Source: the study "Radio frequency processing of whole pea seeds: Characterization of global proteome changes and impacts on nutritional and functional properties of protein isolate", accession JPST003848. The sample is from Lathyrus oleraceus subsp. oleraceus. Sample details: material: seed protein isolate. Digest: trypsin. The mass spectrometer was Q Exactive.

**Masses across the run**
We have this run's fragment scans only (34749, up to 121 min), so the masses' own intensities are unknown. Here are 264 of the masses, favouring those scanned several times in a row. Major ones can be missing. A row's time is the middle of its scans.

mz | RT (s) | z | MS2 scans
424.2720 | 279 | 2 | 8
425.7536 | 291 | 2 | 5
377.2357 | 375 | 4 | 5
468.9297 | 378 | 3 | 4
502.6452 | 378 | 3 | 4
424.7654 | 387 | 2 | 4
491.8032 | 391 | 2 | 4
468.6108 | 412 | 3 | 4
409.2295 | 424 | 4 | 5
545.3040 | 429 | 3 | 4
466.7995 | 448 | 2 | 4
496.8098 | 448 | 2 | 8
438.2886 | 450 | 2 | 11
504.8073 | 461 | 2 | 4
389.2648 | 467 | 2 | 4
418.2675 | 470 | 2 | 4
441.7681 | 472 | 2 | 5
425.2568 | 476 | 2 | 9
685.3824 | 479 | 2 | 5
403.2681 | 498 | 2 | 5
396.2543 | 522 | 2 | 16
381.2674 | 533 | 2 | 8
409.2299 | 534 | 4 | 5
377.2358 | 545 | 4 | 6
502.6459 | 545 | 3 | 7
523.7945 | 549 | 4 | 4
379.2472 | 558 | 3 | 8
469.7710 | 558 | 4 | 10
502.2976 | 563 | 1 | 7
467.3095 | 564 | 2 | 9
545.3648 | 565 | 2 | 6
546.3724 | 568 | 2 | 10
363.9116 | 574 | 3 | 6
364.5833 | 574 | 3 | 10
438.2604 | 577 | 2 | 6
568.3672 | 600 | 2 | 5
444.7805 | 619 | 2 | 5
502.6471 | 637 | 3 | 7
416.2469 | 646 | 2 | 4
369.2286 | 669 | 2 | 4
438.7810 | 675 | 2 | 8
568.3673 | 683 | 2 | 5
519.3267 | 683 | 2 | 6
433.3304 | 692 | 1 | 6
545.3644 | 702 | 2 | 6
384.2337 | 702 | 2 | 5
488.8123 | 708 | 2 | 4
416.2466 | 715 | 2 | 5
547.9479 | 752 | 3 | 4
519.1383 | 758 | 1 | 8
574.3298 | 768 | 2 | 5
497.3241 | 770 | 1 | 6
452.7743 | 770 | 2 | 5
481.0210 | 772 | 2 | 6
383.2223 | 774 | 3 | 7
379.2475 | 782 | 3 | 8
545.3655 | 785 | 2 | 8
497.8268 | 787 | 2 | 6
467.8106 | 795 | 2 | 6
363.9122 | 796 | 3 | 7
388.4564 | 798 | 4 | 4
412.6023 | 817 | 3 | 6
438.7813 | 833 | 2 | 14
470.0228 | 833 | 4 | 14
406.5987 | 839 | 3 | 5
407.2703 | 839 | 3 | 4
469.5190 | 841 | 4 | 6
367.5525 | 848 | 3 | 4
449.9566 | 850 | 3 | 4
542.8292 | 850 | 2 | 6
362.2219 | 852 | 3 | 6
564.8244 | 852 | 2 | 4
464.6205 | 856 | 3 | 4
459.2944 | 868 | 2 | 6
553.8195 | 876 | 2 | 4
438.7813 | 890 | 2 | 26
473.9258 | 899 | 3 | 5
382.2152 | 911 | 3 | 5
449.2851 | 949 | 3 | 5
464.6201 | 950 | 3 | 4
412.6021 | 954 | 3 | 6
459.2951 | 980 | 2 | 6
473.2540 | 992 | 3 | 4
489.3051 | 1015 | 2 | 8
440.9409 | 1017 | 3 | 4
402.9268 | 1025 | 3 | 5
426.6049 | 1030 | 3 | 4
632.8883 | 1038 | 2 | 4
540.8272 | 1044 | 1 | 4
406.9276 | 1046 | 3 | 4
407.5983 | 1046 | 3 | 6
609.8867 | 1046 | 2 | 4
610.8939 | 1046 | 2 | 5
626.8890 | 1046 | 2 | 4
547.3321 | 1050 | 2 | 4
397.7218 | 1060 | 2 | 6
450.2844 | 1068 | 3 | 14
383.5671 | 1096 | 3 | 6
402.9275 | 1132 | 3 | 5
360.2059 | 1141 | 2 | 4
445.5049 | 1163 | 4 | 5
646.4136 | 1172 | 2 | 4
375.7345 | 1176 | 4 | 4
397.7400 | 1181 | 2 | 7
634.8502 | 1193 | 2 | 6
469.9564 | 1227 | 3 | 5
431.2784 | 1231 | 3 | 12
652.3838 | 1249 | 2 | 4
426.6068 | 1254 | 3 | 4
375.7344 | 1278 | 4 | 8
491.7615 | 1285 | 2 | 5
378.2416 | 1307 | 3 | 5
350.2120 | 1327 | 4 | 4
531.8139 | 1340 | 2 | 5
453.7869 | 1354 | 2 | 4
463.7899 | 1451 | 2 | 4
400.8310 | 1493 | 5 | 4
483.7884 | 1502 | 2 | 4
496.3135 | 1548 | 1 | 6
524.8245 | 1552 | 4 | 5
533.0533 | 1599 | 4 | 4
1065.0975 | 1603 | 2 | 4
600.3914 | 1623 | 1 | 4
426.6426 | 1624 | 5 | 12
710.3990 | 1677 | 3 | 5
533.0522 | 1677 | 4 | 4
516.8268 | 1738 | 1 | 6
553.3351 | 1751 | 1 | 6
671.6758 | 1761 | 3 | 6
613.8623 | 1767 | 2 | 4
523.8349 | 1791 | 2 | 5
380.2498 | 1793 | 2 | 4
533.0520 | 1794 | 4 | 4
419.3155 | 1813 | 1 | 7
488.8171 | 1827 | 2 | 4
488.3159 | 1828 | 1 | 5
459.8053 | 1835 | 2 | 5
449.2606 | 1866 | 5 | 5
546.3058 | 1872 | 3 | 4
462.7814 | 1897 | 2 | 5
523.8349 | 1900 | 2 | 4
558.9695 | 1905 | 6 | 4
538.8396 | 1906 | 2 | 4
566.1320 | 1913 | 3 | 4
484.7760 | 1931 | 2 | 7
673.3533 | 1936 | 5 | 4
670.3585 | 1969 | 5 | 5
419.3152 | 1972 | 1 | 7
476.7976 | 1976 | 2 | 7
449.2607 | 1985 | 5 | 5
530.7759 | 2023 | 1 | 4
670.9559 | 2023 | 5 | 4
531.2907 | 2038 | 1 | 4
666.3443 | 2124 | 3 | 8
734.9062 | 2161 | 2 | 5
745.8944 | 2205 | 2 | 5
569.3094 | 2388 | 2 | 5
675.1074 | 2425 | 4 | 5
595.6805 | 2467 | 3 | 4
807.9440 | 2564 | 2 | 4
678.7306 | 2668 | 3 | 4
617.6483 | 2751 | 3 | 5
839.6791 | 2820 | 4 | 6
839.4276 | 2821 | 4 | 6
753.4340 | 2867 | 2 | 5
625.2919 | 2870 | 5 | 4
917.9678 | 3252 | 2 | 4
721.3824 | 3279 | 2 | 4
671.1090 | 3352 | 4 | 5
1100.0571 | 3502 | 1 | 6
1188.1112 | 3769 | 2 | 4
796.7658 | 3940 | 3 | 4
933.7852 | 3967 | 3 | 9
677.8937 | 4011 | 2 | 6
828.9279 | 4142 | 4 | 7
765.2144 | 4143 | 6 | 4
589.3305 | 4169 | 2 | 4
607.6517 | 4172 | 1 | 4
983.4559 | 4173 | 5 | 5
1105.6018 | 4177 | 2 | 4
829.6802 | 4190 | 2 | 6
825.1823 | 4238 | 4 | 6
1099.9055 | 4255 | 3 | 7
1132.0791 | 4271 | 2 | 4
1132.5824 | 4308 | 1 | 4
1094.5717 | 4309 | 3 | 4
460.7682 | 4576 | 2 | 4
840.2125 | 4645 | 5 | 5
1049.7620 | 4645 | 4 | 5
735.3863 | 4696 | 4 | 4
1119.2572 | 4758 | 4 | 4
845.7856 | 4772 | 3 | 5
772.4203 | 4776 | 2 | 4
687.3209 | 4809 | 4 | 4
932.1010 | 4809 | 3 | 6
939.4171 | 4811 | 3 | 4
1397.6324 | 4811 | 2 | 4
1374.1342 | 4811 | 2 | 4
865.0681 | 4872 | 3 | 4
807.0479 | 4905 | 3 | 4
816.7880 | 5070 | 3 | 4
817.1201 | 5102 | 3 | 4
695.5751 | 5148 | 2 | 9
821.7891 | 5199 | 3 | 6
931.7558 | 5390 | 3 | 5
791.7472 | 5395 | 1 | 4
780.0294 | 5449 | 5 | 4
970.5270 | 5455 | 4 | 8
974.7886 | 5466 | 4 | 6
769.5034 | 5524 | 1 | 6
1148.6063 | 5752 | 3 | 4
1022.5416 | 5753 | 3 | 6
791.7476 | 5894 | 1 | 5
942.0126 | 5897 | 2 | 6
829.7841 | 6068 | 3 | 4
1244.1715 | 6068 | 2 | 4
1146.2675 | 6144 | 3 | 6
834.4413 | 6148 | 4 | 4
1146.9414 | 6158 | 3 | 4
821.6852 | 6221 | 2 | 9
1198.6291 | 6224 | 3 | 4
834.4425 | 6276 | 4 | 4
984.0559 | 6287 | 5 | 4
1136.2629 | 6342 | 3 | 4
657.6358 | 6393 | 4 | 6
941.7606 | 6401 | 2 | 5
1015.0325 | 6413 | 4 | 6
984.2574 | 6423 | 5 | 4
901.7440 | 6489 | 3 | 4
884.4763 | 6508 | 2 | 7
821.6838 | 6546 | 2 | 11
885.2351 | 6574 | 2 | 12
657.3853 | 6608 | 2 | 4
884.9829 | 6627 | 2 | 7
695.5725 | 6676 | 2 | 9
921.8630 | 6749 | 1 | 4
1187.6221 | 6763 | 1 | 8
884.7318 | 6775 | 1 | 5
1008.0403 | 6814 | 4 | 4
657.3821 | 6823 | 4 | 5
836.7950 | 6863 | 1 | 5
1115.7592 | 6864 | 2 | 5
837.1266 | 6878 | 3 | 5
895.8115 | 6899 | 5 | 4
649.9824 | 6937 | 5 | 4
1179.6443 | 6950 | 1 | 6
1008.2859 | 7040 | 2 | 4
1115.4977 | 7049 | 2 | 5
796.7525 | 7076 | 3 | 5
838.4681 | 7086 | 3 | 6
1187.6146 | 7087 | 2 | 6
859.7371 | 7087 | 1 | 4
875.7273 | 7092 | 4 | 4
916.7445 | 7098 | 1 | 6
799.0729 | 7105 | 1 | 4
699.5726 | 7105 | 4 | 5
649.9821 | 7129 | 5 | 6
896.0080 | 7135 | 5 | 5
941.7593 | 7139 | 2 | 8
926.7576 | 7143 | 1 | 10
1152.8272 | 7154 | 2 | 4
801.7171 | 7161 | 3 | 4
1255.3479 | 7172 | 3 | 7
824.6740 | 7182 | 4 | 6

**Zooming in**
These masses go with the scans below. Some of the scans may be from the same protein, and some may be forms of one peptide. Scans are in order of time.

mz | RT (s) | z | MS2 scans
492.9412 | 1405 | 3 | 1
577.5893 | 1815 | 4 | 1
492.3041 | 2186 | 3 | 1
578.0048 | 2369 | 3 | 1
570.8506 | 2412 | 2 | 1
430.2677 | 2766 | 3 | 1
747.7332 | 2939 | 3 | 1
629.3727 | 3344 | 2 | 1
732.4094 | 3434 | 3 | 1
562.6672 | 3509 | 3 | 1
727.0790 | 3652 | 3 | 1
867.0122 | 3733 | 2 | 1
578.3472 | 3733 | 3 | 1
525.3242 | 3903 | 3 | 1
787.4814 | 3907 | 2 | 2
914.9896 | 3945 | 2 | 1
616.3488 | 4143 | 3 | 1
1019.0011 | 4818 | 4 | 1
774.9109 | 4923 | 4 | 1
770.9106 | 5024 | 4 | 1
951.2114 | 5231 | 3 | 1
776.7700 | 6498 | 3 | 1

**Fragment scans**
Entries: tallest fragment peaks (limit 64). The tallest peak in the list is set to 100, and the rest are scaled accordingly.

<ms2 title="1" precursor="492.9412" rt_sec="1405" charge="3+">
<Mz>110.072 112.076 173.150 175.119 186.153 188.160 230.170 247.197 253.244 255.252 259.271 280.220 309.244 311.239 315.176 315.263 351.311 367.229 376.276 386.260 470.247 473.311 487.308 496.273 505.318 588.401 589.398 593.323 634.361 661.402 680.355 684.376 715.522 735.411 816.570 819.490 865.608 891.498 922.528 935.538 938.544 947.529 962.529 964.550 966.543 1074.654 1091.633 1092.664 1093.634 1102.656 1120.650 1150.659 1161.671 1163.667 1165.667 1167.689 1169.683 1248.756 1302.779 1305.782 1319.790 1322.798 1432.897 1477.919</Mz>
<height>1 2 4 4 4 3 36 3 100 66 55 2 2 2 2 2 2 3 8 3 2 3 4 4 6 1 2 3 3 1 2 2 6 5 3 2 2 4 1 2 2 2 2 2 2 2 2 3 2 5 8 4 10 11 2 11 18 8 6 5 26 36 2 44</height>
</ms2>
Top hit: [TMT6plex]-HEPSITLSHAR, probability 90%
Source protein: 22.7 kDa class IV heat shock protein (HSP22.7, P19244)
Ions assigned:
110.07: immonium H
175.12: y1
230.17: whole tag
367.23: b1
470.25: y4
496.27: b2
593.32: b3
680.36: b4
684.38: y6

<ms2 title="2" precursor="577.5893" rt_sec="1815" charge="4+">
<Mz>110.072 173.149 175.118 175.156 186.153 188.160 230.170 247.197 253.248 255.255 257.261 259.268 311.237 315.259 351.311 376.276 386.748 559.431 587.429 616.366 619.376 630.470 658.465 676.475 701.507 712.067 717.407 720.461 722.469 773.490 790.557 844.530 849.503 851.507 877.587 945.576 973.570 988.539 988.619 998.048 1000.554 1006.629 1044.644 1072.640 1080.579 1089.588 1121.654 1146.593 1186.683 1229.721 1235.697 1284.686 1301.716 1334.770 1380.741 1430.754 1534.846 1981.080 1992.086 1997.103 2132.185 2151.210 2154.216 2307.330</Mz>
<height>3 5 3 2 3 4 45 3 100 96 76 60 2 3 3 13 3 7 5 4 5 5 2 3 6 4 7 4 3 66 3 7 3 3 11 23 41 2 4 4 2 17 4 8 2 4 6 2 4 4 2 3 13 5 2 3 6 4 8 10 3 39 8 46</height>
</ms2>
Top hit: [TMT6plex]-K[TMT6plex]ADAEVNDESGK[TMT6plex]K[TMT6plex], probability 99%
Source protein: Prefoldin subunit 2 (KIW84_056311, A0A9D4WZ13)
Ions assigned:
230.17: whole tag
376.28: y1
559.43: a1
587.43: b1
630.47: a2
658.47: b2
773.49: b3
790.56: y3
844.53: b4
877.59: y4
945.58: a5
973.57: b5
988.62: y5-H2O
1006.63: y5
1044.64: a6
1072.64: b6
1121.65: y6
1186.68: b7
1235.70: y7
1284.69: b8-NH3
1301.72: b8
1334.77: y8
1430.75: b9
1534.85: y10
2307.33: precursor

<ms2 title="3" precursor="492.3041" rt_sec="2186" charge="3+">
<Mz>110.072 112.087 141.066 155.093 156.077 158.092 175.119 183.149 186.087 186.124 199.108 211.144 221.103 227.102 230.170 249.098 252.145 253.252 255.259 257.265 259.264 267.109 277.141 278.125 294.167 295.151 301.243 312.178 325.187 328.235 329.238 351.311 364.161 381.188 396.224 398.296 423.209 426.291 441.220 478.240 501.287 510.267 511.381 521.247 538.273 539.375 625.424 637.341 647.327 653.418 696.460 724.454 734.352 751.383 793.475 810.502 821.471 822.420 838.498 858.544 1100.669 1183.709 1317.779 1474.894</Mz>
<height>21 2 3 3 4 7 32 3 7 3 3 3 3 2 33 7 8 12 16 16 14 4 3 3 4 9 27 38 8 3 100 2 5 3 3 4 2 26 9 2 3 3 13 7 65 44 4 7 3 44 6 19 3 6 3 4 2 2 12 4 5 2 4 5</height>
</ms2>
Top hit: [TMT6plex]-VGDK[TMT6plex]IETVR, probability 99%
Source protein: Granule-bound starch synthase 1, chloroplastic/amyloplastic (Q43092)
Ions assigned:
112.09: immonium R-NH3
158.09: y1-NH3
175.12: y1
230.17: whole tag
301.24: a1
329.24: b1
501.29: b3
858.54: b4
1100.67: b6
1183.71: b7-H2O
1474.89: precursor
Likely interfering peptide: [TMT6plex]-VPLNANVPEHR (3+, m/z 492.28): y2 312.18, b2 426.29, y3 441.22, y4 538.27, b3 539.38, y5 637.34, b4 653.42, b5 724.45, y6 751.38, y7 822.42, b6 838.50

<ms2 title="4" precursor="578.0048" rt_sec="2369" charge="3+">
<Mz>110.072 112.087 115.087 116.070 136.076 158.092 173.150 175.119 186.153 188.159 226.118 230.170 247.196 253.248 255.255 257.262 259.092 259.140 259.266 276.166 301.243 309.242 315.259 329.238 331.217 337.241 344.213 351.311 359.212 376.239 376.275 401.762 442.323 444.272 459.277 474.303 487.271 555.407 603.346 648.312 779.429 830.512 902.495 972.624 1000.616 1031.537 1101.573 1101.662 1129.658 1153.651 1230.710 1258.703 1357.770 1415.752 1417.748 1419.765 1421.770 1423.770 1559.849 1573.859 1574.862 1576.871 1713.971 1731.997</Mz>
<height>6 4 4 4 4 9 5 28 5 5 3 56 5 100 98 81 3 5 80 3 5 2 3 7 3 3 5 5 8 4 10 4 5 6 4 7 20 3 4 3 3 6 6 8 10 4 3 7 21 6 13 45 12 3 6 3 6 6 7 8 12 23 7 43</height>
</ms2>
Top hit: [TMT6plex]-NK[TMT6plex]EGLEEVVTR, probability 99%
Source protein: Prefoldin subunit 2 (KIW84_056311, A0A9D4WZ13)
Ions assigned:
112.09: immonium R-NH3
158.09: y1-NH3
175.12: y1
230.17: whole tag
259.14: y2-NH3
276.17: y2
344.21: b1
444.27: b4++
474.30: y4
603.35: y5
830.51: b3
902.50: y8
972.62: a5
1000.62: b5
1031.54: y9
1101.66: a6
1129.66: b6
1230.71: a7
1258.70: b7
1357.77: b8
1732.00: precursor

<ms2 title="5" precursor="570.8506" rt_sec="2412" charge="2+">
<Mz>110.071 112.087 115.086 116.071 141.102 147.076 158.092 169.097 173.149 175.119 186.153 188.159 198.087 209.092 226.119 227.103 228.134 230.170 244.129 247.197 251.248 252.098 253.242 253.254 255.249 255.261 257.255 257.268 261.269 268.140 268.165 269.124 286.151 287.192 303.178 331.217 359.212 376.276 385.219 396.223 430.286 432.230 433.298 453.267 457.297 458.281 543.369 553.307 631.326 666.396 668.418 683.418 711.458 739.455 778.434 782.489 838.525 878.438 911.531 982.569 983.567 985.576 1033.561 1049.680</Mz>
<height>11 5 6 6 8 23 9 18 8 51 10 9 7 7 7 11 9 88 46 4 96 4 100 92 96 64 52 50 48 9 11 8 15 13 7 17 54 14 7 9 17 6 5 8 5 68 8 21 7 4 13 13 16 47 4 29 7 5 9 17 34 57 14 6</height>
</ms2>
Top hit: [TMT6plex]-EVLPAVQR, probability 98%
Source protein: Prefoldin subunit 2 (KIW84_056311, A0A9D4WZ13)
Ions assigned:
112.09: immonium R-NH3
158.09: y1-NH3
175.12: y1
230.17: whole tag
268.17: int PAV
286.15: y2-NH3
303.18: y2
331.22: a1
359.21: b1
385.22: y3-NH3
396.22: int PAVQ
430.29: a2
458.28: b2
543.37: a3
553.31: y5-NH3
666.40: y6-NH3
668.42: b4
683.42: y6
711.46: a5
739.46: b5
782.49: y7
838.53: b6

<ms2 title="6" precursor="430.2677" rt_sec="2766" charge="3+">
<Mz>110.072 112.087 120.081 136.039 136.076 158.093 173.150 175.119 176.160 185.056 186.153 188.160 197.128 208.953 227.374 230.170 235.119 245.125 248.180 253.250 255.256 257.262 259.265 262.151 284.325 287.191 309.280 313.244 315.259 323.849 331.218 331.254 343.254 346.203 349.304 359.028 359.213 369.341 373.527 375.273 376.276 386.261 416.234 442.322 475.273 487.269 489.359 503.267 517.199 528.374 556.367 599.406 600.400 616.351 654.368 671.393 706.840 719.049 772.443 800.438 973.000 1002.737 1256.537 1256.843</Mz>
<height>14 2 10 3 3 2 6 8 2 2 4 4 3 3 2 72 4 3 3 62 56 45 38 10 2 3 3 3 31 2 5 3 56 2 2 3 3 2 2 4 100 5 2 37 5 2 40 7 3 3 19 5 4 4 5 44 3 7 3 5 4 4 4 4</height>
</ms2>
Top hit: [TMT6plex]-IVNDELK[TMT6plex], probability 98%
Source protein: 22.7 kDa class IV heat shock protein (HSP22.7, P19244)
Ions assigned:
230.17: whole tag
315.26: a1
343.25: b1
376.28: y1
442.32: b2
489.36: y2
528.37: a3
556.37: b3
654.37: b4-NH3
671.39: b4
772.44: a5
800.44: b5

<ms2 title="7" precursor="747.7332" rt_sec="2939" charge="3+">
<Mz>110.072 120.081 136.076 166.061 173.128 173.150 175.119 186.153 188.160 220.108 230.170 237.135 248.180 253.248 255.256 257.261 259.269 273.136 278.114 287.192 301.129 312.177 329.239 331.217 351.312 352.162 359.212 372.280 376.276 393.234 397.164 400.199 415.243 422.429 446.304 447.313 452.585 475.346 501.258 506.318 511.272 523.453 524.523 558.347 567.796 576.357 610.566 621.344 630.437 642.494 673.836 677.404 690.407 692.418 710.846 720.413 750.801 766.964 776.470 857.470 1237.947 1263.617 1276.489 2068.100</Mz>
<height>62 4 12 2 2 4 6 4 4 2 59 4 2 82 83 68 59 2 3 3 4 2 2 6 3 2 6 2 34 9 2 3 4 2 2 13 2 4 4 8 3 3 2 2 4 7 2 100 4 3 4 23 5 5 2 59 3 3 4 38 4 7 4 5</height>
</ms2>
Top hit: [TMT6plex]-YIDVHYNETTVTEAK[TMT6plex], probability 99%
Source protein: Granule-bound starch synthase 1, chloroplastic/amyloplastic (Q43092)
Ions assigned:
110.07: immonium H
136.08: immonium Y
230.17: whole tag
237.14: int VH
273.14: int HY-CO
278.11: int YN
301.13: int HY
352.16: int DVH
376.28: y1
393.23: b1
400.20: int VHY
447.31: y2
506.32: b2
558.35: y3-H2O
567.80: b7++
576.36: y3
621.34: b3
673.84: b9-H2O++
677.40: y4
692.42: a4
720.41: b4
776.47: y5
857.47: b5
1263.62: b8

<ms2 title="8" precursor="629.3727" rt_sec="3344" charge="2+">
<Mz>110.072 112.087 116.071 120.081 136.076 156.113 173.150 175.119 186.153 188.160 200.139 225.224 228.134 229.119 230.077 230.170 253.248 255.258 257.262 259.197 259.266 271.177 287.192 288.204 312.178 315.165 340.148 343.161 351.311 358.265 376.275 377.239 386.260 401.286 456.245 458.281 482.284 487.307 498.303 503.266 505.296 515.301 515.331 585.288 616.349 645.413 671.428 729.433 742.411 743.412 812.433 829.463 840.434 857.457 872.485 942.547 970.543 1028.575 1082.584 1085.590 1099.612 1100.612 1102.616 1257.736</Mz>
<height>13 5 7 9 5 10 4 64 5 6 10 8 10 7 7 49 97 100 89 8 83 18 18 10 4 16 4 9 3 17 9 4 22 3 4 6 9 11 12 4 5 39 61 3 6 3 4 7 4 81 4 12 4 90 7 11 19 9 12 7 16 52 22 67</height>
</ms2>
Top hit: [TMT6plex]-GVELDNIIR, probability 98%
Source protein: Granule-bound starch synthase 1, chloroplastic/amyloplastic (Q43092)
Ions assigned:
112.09: immonium R-NH3
175.12: y1
230.17: whole tag
259.20: a1
271.18: y2-NH3
287.19: b1
288.20: y2
343.16: int LDN
358.27: a2
386.26: b2
401.29: y3
456.25: int LDNI
487.31: a3
498.30: y4-NH3
515.30: b3
515.33: y4
743.41: b5
829.46: a6
840.43: b6-NH3
857.46: b6
872.49: y7
942.55: a7
970.54: b7
1257.74: precursor

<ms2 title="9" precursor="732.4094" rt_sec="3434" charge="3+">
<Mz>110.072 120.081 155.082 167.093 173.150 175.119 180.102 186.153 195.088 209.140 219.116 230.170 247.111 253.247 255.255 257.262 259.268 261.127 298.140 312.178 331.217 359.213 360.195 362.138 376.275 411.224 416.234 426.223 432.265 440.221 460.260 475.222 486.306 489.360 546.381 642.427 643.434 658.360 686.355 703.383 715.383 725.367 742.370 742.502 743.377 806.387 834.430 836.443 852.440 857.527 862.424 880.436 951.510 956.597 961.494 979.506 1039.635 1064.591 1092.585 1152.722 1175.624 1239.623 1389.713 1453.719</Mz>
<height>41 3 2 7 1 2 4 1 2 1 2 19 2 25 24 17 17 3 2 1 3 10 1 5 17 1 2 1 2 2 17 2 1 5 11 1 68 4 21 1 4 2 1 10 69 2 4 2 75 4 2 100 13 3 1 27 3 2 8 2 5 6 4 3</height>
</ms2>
Top hit: [TMT6plex]-ETPEGHVIM[Oxidation]VDVPGLK[TMT6plex], probability 99%
Source protein: 22.7 kDa class IV heat shock protein (HSP22.7, P19244)
Ions assigned:
110.07: immonium H
155.08: int PG
167.09: int GH-CO
195.09: int GH
219.12: int M[Oxidation]V-CO
230.17: whole tag
247.11: int M[Oxidation]V
261.13: int IM[Oxidation]
331.22: a1
359.21: b1
360.20: int VIM[Oxidation]
362.14: int M[Oxidation]VD
376.28: y1
411.22: int VDVP
432.27: a2
460.26: b2
475.22: int IM[Oxidation]VD
489.36: y2
546.38: y3
643.43: y4
658.36: a4
686.36: b4
715.38: a5
725.37: b5-H2O
742.50: y5
743.38: b5
852.44: a6
857.53: y6
862.42: b6-H2O
880.44: b6
951.51: a7
956.60: y7
961.49: b7-H2O
979.51: b7
1039.64: y8-CH4SO
1064.59: a8
1092.59: b8
1152.72: y9-CH4SO
1175.62: b9-CH4SO
1239.62: b9
1389.71: b11-CH4SO
1453.72: b11

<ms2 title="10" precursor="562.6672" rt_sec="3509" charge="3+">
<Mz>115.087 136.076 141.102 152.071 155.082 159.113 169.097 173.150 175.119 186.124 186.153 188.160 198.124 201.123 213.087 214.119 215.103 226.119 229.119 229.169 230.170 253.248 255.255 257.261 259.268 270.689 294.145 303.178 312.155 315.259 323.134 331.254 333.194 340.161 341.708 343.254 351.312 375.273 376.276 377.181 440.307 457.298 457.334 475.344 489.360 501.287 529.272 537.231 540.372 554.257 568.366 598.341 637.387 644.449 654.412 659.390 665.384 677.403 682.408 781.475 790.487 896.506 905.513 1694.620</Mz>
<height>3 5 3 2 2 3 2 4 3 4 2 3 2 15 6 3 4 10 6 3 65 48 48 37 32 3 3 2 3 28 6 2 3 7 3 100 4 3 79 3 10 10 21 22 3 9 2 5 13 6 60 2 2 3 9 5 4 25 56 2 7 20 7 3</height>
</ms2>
Top hit: [TMT6plex]-LPQNVDLDSVK[TMT6plex], probability 99%
Source protein: 22.7 kDa class IV heat shock protein (HSP22.7, P19244)
Ions assigned:
186.12: int NV-CO
198.12: int PQ-CO
201.12: int DL-CO
214.12: int NV
215.10: int VD
226.12: int PQ
229.12: int DL
230.17: whole tag
315.26: a1
340.16: int PQN
343.25: b1
376.28: y1
440.31: b2
457.33: y2-H2O
475.34: y2
540.37: a3
554.26: int PQNVD
568.37: b3
654.41: a4
659.39: y4-H2O
665.38: b4-NH3
677.40: y4
682.41: b4
781.48: b5
790.49: y5
896.51: b6
905.51: y6

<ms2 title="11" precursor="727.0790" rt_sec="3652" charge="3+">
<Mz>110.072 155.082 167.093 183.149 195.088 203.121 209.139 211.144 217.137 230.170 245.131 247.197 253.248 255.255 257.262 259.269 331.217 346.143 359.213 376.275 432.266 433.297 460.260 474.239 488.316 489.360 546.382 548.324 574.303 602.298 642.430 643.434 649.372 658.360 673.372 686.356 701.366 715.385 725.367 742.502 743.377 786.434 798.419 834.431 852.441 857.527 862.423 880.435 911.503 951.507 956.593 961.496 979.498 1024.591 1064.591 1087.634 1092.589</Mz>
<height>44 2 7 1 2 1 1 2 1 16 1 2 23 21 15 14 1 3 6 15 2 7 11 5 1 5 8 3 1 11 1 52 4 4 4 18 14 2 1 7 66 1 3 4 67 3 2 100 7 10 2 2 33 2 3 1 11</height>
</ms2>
Against scan 9, the neutral mass is about 15.99 Da lighter. The peaks in common include that scan's b8, y1, y2, y3, y4, y5, y6 and y7.
Top hit: [TMT6plex]-ETPEGHVIMVDVPGLK[TMT6plex], probability 99%
Source protein: 22.7 kDa class IV heat shock protein (HSP22.7, P19244)
Ions assigned:
110.07: immonium H
155.08: int PG
167.09: int GH-CO
195.09: int GH
217.14: int IM-CO
230.17: whole tag
245.13: int IM
331.22: a1
346.14: int MVD
359.21: b1
376.28: y1
432.27: a2
460.26: b2
489.36: y2
546.38: y3
643.43: y4
658.36: a4
686.36: b4
715.39: a5
725.37: b5-H2O
742.50: y5
743.38: b5
852.44: a6
857.53: y6
862.42: b6-H2O
880.44: b6
951.51: a7
956.59: y7
961.50: b7-H2O
979.50: b7
1064.59: a8
1087.63: y8
1092.59: b8

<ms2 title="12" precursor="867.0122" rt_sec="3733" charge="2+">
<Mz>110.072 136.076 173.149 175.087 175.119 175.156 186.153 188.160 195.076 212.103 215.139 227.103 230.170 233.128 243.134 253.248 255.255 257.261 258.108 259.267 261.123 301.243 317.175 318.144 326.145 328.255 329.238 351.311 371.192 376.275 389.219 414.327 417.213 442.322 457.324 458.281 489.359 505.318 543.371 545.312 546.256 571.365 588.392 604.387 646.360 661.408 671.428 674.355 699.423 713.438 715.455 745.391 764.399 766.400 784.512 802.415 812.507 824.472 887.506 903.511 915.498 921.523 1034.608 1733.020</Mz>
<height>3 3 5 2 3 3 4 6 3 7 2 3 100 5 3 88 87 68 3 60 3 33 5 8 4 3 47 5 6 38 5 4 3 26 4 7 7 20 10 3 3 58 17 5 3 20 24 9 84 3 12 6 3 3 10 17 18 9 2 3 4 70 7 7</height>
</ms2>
Top hit: [TMT6plex]-VLEQIPYGVEK[TMT6plex], probability 90%
Source protein: 22.7 kDa class IV heat shock protein (HSP22.7, P19244)
Ions assigned:
136.08: immonium Y
215.14: int LE-CO
230.17: whole tag
233.13: int PY-CO
243.13: int LE
258.11: int EQ
261.12: int PY
301.24: a1
318.14: int PYG
329.24: b1
371.19: int LEQ
376.28: y1
414.33: a2
417.21: int PYGV
442.32: b2
505.32: y2
543.37: a3
546.26: int PYGVE
571.37: b3
604.39: y3
646.36: y9++
661.41: y4
671.43: a4
699.42: b4
784.51: a5
812.51: b5
824.47: y5
903.51: y6-H2O
921.52: y6
1034.61: y7
1733.02: precursor

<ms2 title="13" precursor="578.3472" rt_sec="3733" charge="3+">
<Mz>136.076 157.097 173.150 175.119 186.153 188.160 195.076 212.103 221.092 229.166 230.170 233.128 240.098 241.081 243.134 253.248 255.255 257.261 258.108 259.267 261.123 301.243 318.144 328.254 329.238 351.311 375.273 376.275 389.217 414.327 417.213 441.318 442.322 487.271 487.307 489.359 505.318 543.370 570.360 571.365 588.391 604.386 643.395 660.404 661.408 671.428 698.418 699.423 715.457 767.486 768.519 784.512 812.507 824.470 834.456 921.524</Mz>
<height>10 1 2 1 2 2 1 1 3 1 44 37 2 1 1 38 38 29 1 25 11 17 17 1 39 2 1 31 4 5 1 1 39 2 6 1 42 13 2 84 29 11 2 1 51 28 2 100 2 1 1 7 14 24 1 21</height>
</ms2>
Same neutral mass as scan 12, in a different charge state and at about the same time. The peaks in common include that scan's b4, b5, y1, y2, y3, y4, y5 and y6.
Top hit: [TMT6plex]-VLEQIPYGVEK[TMT6plex], probability 99%
Source protein: 22.7 kDa class IV heat shock protein (HSP22.7, P19244)
Ions assigned:
136.08: immonium Y
157.10: int GV
221.09: int YG
230.17: whole tag
233.13: int PY-CO
240.10: int EQ-H2O
243.13: int LE
258.11: int EQ
261.12: int PY
301.24: a1
318.14: int PYG
329.24: b1
376.28: y1
414.33: a2
417.21: int PYGV
442.32: b2
487.31: y2-H2O
505.32: y2
543.37: a3
571.37: b3
604.39: y3
643.40: y4-H2O
661.41: y4
671.43: a4
699.42: b4
784.51: a5
812.51: b5
824.47: y5
921.52: y6

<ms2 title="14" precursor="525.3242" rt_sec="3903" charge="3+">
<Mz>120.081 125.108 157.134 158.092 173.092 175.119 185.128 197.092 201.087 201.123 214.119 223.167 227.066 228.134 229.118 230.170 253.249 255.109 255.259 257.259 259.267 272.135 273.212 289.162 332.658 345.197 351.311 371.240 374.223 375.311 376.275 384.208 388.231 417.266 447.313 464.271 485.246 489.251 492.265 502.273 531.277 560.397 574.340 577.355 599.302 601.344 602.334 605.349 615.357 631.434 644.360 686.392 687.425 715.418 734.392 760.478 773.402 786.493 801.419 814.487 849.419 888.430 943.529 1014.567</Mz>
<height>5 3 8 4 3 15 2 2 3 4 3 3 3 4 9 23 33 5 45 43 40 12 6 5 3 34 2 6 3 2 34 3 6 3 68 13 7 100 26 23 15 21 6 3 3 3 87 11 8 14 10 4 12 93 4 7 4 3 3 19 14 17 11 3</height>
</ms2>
Top hit: [TMT6plex]-GSDILVEAIAK[TMT6plex], probability 99%
Source protein: Granule-bound starch synthase 1, chloroplastic/amyloplastic (Q43092)
Ions assigned:
157.13: int AI-CO
173.09: int EA-CO
185.13: int AI
201.09: int EA
201.12: int DI-CO
229.12: int DI
230.17: whole tag
374.22: b2
376.28: y1
447.31: y2
489.25: b3
560.40: y3
574.34: a4
602.33: b4
631.43: y4
687.43: a5
715.42: b5
760.48: y5
786.49: a6
814.49: b6
943.53: b7
1014.57: b8

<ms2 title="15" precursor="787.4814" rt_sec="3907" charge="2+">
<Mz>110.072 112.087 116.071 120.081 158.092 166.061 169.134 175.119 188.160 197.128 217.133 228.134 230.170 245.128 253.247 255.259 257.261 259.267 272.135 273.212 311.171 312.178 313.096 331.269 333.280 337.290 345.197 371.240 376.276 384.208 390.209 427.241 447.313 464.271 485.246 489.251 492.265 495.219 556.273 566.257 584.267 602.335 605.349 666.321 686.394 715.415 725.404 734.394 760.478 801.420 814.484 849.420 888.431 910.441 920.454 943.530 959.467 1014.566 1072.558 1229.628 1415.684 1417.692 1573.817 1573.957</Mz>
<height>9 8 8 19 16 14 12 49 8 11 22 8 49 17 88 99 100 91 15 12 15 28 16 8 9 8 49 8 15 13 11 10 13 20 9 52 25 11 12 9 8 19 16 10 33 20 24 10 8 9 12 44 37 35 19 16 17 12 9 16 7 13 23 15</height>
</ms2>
Same neutral mass as scan 14, at another charge and at about the same time. Recurring here: scan 14's b4, b5, b6, b7, b8, y1, y2 and y5.
Top hit: [TMT6plex]-GSDILVEAIAK[TMT6plex], probability 90%
Source protein: Granule-bound starch synthase 1, chloroplastic/amyloplastic (Q43092)
Ions assigned:
230.17: whole tag
376.28: y1
447.31: y2
489.25: b3
602.34: b4
715.42: b5
760.48: y5
814.48: b6
943.53: b7
1014.57: b8
1573.96: precursor

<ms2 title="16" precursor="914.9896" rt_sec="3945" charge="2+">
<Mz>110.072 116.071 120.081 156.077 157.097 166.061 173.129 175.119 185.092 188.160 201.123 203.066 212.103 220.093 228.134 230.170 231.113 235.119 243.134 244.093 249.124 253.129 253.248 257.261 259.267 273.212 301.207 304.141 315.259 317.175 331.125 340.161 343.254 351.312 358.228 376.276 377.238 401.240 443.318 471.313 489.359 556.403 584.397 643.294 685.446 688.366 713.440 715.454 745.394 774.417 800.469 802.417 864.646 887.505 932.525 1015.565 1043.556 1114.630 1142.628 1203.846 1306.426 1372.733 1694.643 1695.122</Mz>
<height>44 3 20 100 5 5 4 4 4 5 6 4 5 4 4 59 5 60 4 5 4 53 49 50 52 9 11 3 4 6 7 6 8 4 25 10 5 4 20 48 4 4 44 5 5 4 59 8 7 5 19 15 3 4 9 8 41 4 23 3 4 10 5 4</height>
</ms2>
Top hit: [TMT6plex]-AGILESDQVFTVSPH, probability 99%
Source protein: Granule-bound starch synthase 1, chloroplastic/amyloplastic (Q43092)
Ions assigned:
110.07: immonium H
120.08: immonium F
156.08: y1
157.10: int SP-CO
173.13: int TV-CO
185.09: int SP
201.12: int TV
203.07: int SD
228.13: int QV
230.17: whole tag
231.11: int FT-H2O
235.12: y2-H2O
243.13: int LE
244.09: int DQ
249.12: int FT
253.13: y2
273.21: a1
301.21: b1
331.13: int SDQ
340.16: y3
358.23: b2
443.32: a3
471.31: b3
556.40: a4
584.40: b4
685.45: a5
713.44: b5
800.47: b6
1015.57: a8
1043.56: b8
1114.63: a9
1142.63: b9
1372.73: b11-H2O

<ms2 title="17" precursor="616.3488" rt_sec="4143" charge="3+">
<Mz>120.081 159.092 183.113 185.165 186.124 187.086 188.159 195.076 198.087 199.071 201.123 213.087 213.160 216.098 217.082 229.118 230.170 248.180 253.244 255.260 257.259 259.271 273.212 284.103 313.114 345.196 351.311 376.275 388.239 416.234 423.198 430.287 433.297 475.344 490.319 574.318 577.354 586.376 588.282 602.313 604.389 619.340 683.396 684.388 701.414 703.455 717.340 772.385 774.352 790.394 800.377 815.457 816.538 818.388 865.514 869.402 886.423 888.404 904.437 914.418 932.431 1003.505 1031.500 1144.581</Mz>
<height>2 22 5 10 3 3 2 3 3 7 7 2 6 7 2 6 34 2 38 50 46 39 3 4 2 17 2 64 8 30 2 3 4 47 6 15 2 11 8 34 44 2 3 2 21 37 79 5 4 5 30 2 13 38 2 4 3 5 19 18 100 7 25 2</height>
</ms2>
Top hit: [TMT6plex]-DAWDTNVLVEVK[TMT6plex], probability 99%
Source protein: Granule-bound starch synthase 1, chloroplastic/amyloplastic (Q43092)
Ions assigned:
159.09: immonium W
185.17: int VL-CO
198.09: int TN-H2O
199.07: int DT-H2O
201.12: int VE-CO
213.16: int VL
216.10: int TN
217.08: int DT
229.12: int VE
230.17: whole tag
345.20: b1
376.28: y1
388.24: a2
416.23: b2
475.34: y2
574.32: a3
586.38: y3-H2O
602.31: b3
604.39: y3
703.46: y4
717.34: b4
790.39: a5
800.38: b5-H2O
816.54: y5
818.39: b5
904.44: a6
914.42: b6-H2O
932.43: b6
1003.51: a7
1031.50: b7
1144.58: b8

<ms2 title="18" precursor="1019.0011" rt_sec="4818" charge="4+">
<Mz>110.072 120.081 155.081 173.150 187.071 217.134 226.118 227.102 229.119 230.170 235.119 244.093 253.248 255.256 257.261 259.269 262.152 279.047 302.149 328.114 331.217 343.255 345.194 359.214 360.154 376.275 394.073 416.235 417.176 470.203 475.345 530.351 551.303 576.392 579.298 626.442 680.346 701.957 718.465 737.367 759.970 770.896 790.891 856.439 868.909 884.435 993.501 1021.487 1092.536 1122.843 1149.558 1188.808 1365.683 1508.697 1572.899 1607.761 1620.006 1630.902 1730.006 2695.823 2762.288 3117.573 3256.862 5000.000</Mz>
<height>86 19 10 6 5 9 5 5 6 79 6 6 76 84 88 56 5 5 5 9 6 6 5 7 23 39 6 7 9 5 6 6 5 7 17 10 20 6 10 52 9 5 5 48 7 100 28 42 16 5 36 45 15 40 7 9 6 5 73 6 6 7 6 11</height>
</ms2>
Top hit: [+229.1629]-EGYTGFHAGPFDVEC[+45.9877]EDVDPDDVDK[+229.1629]LAATVK[+229.1629], probability 90%
Source protein: Granule-bound starch synthase 1, chloroplastic/amyloplastic (Q43092)
Ions assigned:
110.07: immonium H
120.08: immonium F
155.08: int GP
226.12: int AGP
229.12: int VE
230.17: whole tag
279.05: int EC[+45.9877]
302.15: int GPF
328.11: int DPD
331.22: a1
359.21: b1
360.15: int PFD
376.28: y1
394.07: int C[+45.9877]ED
416.24: b2
417.18: int GPFD
475.35: y2
551.30: a3
576.39: y3
579.30: b3
680.35: b4
701.96: y9++
718.47: y5
737.37: b5
856.44: a6
868.91: b14++
884.44: b6
993.50: a7
1021.49: b7
1092.54: b8
1149.56: b9
1188.81: y7
1508.70: b12
1607.76: b13
1730.01: y12

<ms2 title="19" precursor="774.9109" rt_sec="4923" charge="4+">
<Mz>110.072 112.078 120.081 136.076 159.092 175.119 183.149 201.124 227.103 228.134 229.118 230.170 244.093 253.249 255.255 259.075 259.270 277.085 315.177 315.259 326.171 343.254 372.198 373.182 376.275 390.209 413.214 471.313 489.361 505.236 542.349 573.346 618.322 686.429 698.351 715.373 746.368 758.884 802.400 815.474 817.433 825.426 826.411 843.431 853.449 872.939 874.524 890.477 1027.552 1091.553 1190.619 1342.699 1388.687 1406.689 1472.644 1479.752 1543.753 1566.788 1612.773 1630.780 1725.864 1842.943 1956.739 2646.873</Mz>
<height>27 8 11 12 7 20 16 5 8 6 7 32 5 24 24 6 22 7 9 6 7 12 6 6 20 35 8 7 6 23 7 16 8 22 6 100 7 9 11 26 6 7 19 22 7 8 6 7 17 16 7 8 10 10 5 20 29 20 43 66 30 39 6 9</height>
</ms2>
Top hit: [TMT6plex]-ITELEM[Oxidation]EVSEHSLVLNAIQPLDQSR, probability 99%
Source protein: Prefoldin subunit 2 (KIW84_056311, A0A9D4WZ13)
Ions assigned:
110.07: immonium H
175.12: y1
201.12: int SL
228.13: int LN
229.12: int EV
230.17: whole tag
244.09: int DQ
259.08: int EM[Oxidation]-H2O
277.09: int EM[Oxidation]
315.26: a1
326.17: int PLD
343.25: b1
372.20: y3-H2O
373.18: y3-NH3
390.21: y3
413.21: y7-H2O++
505.24: y4
573.35: b3
618.32: y5
686.43: b4
698.35: y6-NH3
715.37: y6
815.47: b5
825.43: y7-H2O
826.41: y7-NH3
843.43: y7
1027.55: y9
1091.55: b7
1190.62: b8
1342.70: b10-CH4SO
1388.69: b10-H2O
1406.69: b10
1479.75: b11-CH4SO
1543.75: b11
1566.79: b12-CH4SO
1612.77: b12-H2O
1630.78: b12
1725.86: b13-H2O
1842.94: b14

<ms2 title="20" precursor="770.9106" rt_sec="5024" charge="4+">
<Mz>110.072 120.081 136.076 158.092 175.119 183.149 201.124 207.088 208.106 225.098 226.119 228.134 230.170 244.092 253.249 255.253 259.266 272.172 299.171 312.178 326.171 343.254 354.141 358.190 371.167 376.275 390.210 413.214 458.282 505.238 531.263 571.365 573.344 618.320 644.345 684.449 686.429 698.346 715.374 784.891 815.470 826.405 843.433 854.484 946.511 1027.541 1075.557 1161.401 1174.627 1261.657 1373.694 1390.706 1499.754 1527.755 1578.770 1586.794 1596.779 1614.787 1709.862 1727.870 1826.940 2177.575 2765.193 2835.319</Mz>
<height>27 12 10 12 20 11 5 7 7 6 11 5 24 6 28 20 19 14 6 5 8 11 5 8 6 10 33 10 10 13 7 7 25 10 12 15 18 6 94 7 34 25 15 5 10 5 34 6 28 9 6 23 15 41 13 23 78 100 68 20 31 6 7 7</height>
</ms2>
Compared with scan 19, the neutral mass is about 16.00 Da lighter. Shared peaks include scan 19's b4, b5, y1, y3, y4, y5, y6 and y7. Moved by the same mass: that scan's b7 to 1075.56, b8 to 1174.63, b10 to 1390.71, b11 to 1527.76, b12 to 1614.79.
Top hit: [TMT6plex]-ITELEMEVSEHSLVLNAIQPLDQSR, probability 99%
Source protein: Prefoldin subunit 2 (KIW84_056311, A0A9D4WZ13)
Ions assigned:
110.07: immonium H
158.09: y1-NH3
175.12: y1
201.12: int SL
207.09: int HS-H2O
225.10: int HS
226.12: int QP
228.13: int LN
230.17: whole tag
244.09: int DQ
299.17: int LNA
326.17: int PLD
343.25: b1
354.14: int SEH
358.19: y6++
390.21: y3
413.21: y7-H2O++
505.24: y4
573.34: b3
618.32: y5
686.43: b4
698.35: y6-NH3
715.37: y6
815.47: b5
826.41: y7-NH3
843.43: y7
946.51: b6
1027.54: precursor+++
1075.56: b7
1174.63: b8
1261.66: b9
1390.71: b10
1499.75: a11
1527.76: b11
1586.79: a12
1596.78: b12-H2O
1614.79: b12
1709.86: b13-H2O
1727.87: b13
1826.94: b14

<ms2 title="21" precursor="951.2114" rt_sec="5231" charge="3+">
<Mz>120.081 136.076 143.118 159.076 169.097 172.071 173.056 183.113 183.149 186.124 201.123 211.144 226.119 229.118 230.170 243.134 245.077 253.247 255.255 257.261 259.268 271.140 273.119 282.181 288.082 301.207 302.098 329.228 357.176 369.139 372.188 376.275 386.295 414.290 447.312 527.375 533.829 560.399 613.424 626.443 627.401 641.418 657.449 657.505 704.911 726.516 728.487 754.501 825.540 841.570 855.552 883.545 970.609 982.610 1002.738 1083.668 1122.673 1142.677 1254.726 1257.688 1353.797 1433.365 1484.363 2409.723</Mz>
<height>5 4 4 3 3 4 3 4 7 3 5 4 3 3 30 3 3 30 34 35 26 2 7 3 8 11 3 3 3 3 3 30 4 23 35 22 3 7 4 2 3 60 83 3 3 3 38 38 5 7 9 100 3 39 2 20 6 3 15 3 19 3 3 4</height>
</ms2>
Top hit: [TMT6plex]-ALLNLEVTGNVAGIDGDEIAPLAK[TMT6plex], probability 99%
Source protein: Granule-bound starch synthase 1, chloroplastic/amyloplastic (Q43092)
Ions assigned:
159.08: int TG
169.10: int AP
172.07: int GN
173.06: int DG
183.11: int VT-H2O
183.15: int PL-CO
201.12: int VT
211.14: int PL
229.12: int EV
230.17: whole tag
243.13: int LE
245.08: int DE
271.14: int GNV
273.12: int TGN
282.18: int IAP
288.08: int DGD
301.21: b1
302.10: int GDE
329.23: y4++
357.18: int NLE
372.19: int VTGN
376.28: y1
386.30: a2
414.29: b2
447.31: y2
527.38: b3
560.40: y3
613.42: a4
641.42: b4
657.45: y4
728.49: y5
754.50: b5
841.57: y6
855.55: a6
883.55: b6
970.61: y7
982.61: b7
1083.67: b8
1122.67: b9-H2O
1254.73: b10
1257.69: y10
1353.80: b11

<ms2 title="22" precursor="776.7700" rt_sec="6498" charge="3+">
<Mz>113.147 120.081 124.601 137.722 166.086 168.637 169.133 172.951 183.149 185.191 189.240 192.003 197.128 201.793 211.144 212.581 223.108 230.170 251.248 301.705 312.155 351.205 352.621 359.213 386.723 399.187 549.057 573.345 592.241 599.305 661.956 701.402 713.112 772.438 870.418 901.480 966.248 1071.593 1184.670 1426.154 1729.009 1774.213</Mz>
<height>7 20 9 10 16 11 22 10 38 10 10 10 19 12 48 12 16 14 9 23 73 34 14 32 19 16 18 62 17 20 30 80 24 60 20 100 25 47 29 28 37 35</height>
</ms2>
Top hit: [TMT6plex]-ETLQAEIGLPVDSSIPLIGF, probability 90%
Source protein: a variant or close relative of Granule-bound starch synthase 1, chloroplastic/amyloplastic (Q43092)
Ions assigned:
120.08: immonium F
166.09: y1
169.13: int PV-CO
183.15: int LP-CO
197.13: int PV
211.14: int LP
223.11: y2
230.17: whole tag
312.16: int PVD
359.21: b1
399.19: int PVDS
573.35: b3
599.31: int PVDSSI
701.40: b4
772.44: b5
901.48: b6
1071.59: b8
1184.67: b9

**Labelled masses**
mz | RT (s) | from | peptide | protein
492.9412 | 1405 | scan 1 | [TMT6plex]-HEPSITLSHAR | HSP22.7
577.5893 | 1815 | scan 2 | [TMT6plex]-K[TMT6plex]ADAEVNDESGK[TMT6plex]K[TMT6plex] | Prefoldin subunit 2 (A0A9D4WZ13)
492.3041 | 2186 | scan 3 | [TMT6plex]-VGDK[TMT6plex]IETVR | Granule-bound starch synthase 1, chloroplastic/amyloplastic (Q43092)
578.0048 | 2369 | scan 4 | [TMT6plex]-NK[TMT6plex]EGLEEVVTR | Prefoldin subunit 2 (A0A9D4WZ13)
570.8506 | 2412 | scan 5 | [TMT6plex]-EVLPAVQR | Prefoldin subunit 2 (A0A9D4WZ13)
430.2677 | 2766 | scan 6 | [TMT6plex]-IVNDELK[TMT6plex] | HSP22.7
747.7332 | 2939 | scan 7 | [TMT6plex]-YIDVHYNETTVTEAK[TMT6plex] | Granule-bound starch synthase 1, chloroplastic/amyloplastic (Q43092)
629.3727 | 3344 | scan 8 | [TMT6plex]-GVELDNIIR | Granule-bound starch synthase 1, chloroplastic/amyloplastic (Q43092)
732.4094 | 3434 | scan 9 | [TMT6plex]-ETPEGHVIM[Oxidation]VDVPGLK[TMT6plex] | HSP22.7
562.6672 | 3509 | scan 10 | [TMT6plex]-LPQNVDLDSVK[TMT6plex] | HSP22.7
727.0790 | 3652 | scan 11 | [TMT6plex]-ETPEGHVIMVDVPGLK[TMT6plex] | HSP22.7
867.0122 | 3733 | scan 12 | [TMT6plex]-VLEQIPYGVEK[TMT6plex] | HSP22.7
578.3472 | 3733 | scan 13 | [TMT6plex]-VLEQIPYGVEK[TMT6plex] | HSP22.7
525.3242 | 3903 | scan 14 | [TMT6plex]-GSDILVEAIAK[TMT6plex] | Granule-bound starch synthase 1, chloroplastic/amyloplastic (Q43092)
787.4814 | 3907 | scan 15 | [TMT6plex]-GSDILVEAIAK[TMT6plex] | Granule-bound starch synthase 1, chloroplastic/amyloplastic (Q43092)
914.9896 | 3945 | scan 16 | [TMT6plex]-AGILESDQVFTVSPH | Granule-bound starch synthase 1, chloroplastic/amyloplastic (Q43092)
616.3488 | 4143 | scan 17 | [TMT6plex]-DAWDTNVLVEVK[TMT6plex] | Granule-bound starch synthase 1, chloroplastic/amyloplastic (Q43092)
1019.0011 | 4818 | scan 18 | [+229.1629]-EGYTGFHAGPFDVEC[+45.9877]EDVDPDDVDK[+229.1629]LAATVK[+229.1629] | Granule-bound starch synthase 1, chloroplastic/amyloplastic (Q43092)
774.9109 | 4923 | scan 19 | [TMT6plex]-ITELEM[Oxidation]EVSEHSLVLNAIQPLDQSR | Prefoldin subunit 2 (A0A9D4WZ13)
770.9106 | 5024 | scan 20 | [TMT6plex]-ITELEMEVSEHSLVLNAIQPLDQSR | Prefoldin subunit 2 (A0A9D4WZ13)
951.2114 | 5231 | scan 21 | [TMT6plex]-ALLNLEVTGNVAGIDGDEIAPLAK[TMT6plex] | Granule-bound starch synthase 1, chloroplastic/amyloplastic (Q43092)
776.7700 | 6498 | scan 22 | [TMT6plex]-ETLQAEIGLPVDSSIPLIGF | a variant or close relative of Granule-bound starch synthase 1, chloroplastic/amyloplastic (Q43092)

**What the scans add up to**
- Scans 1, 6, 9, 10, 11, 12 and 13: 5 peptides of 22.7 kDa class IV heat shock protein (HSP22.7, P19244). These scans cover residues 55-76, 81-96, 143-153 and 191-197 of its 197 residues.
- Scans 2, 4, 5, 19 and 20: 4 peptides of Prefoldin subunit 2 (KIW84_056311, A0A9D4WZ13). These scans cover residues 72-96, 113-131 and 156-168 of its 184 residues.
- Scans 3, 7, 8, 14, 15, 16, 17, 18, 21 and 22: 9 peptides of Granule-bound starch synthase 1, chloroplastic/amyloplastic (Q43092) or of its close relatives.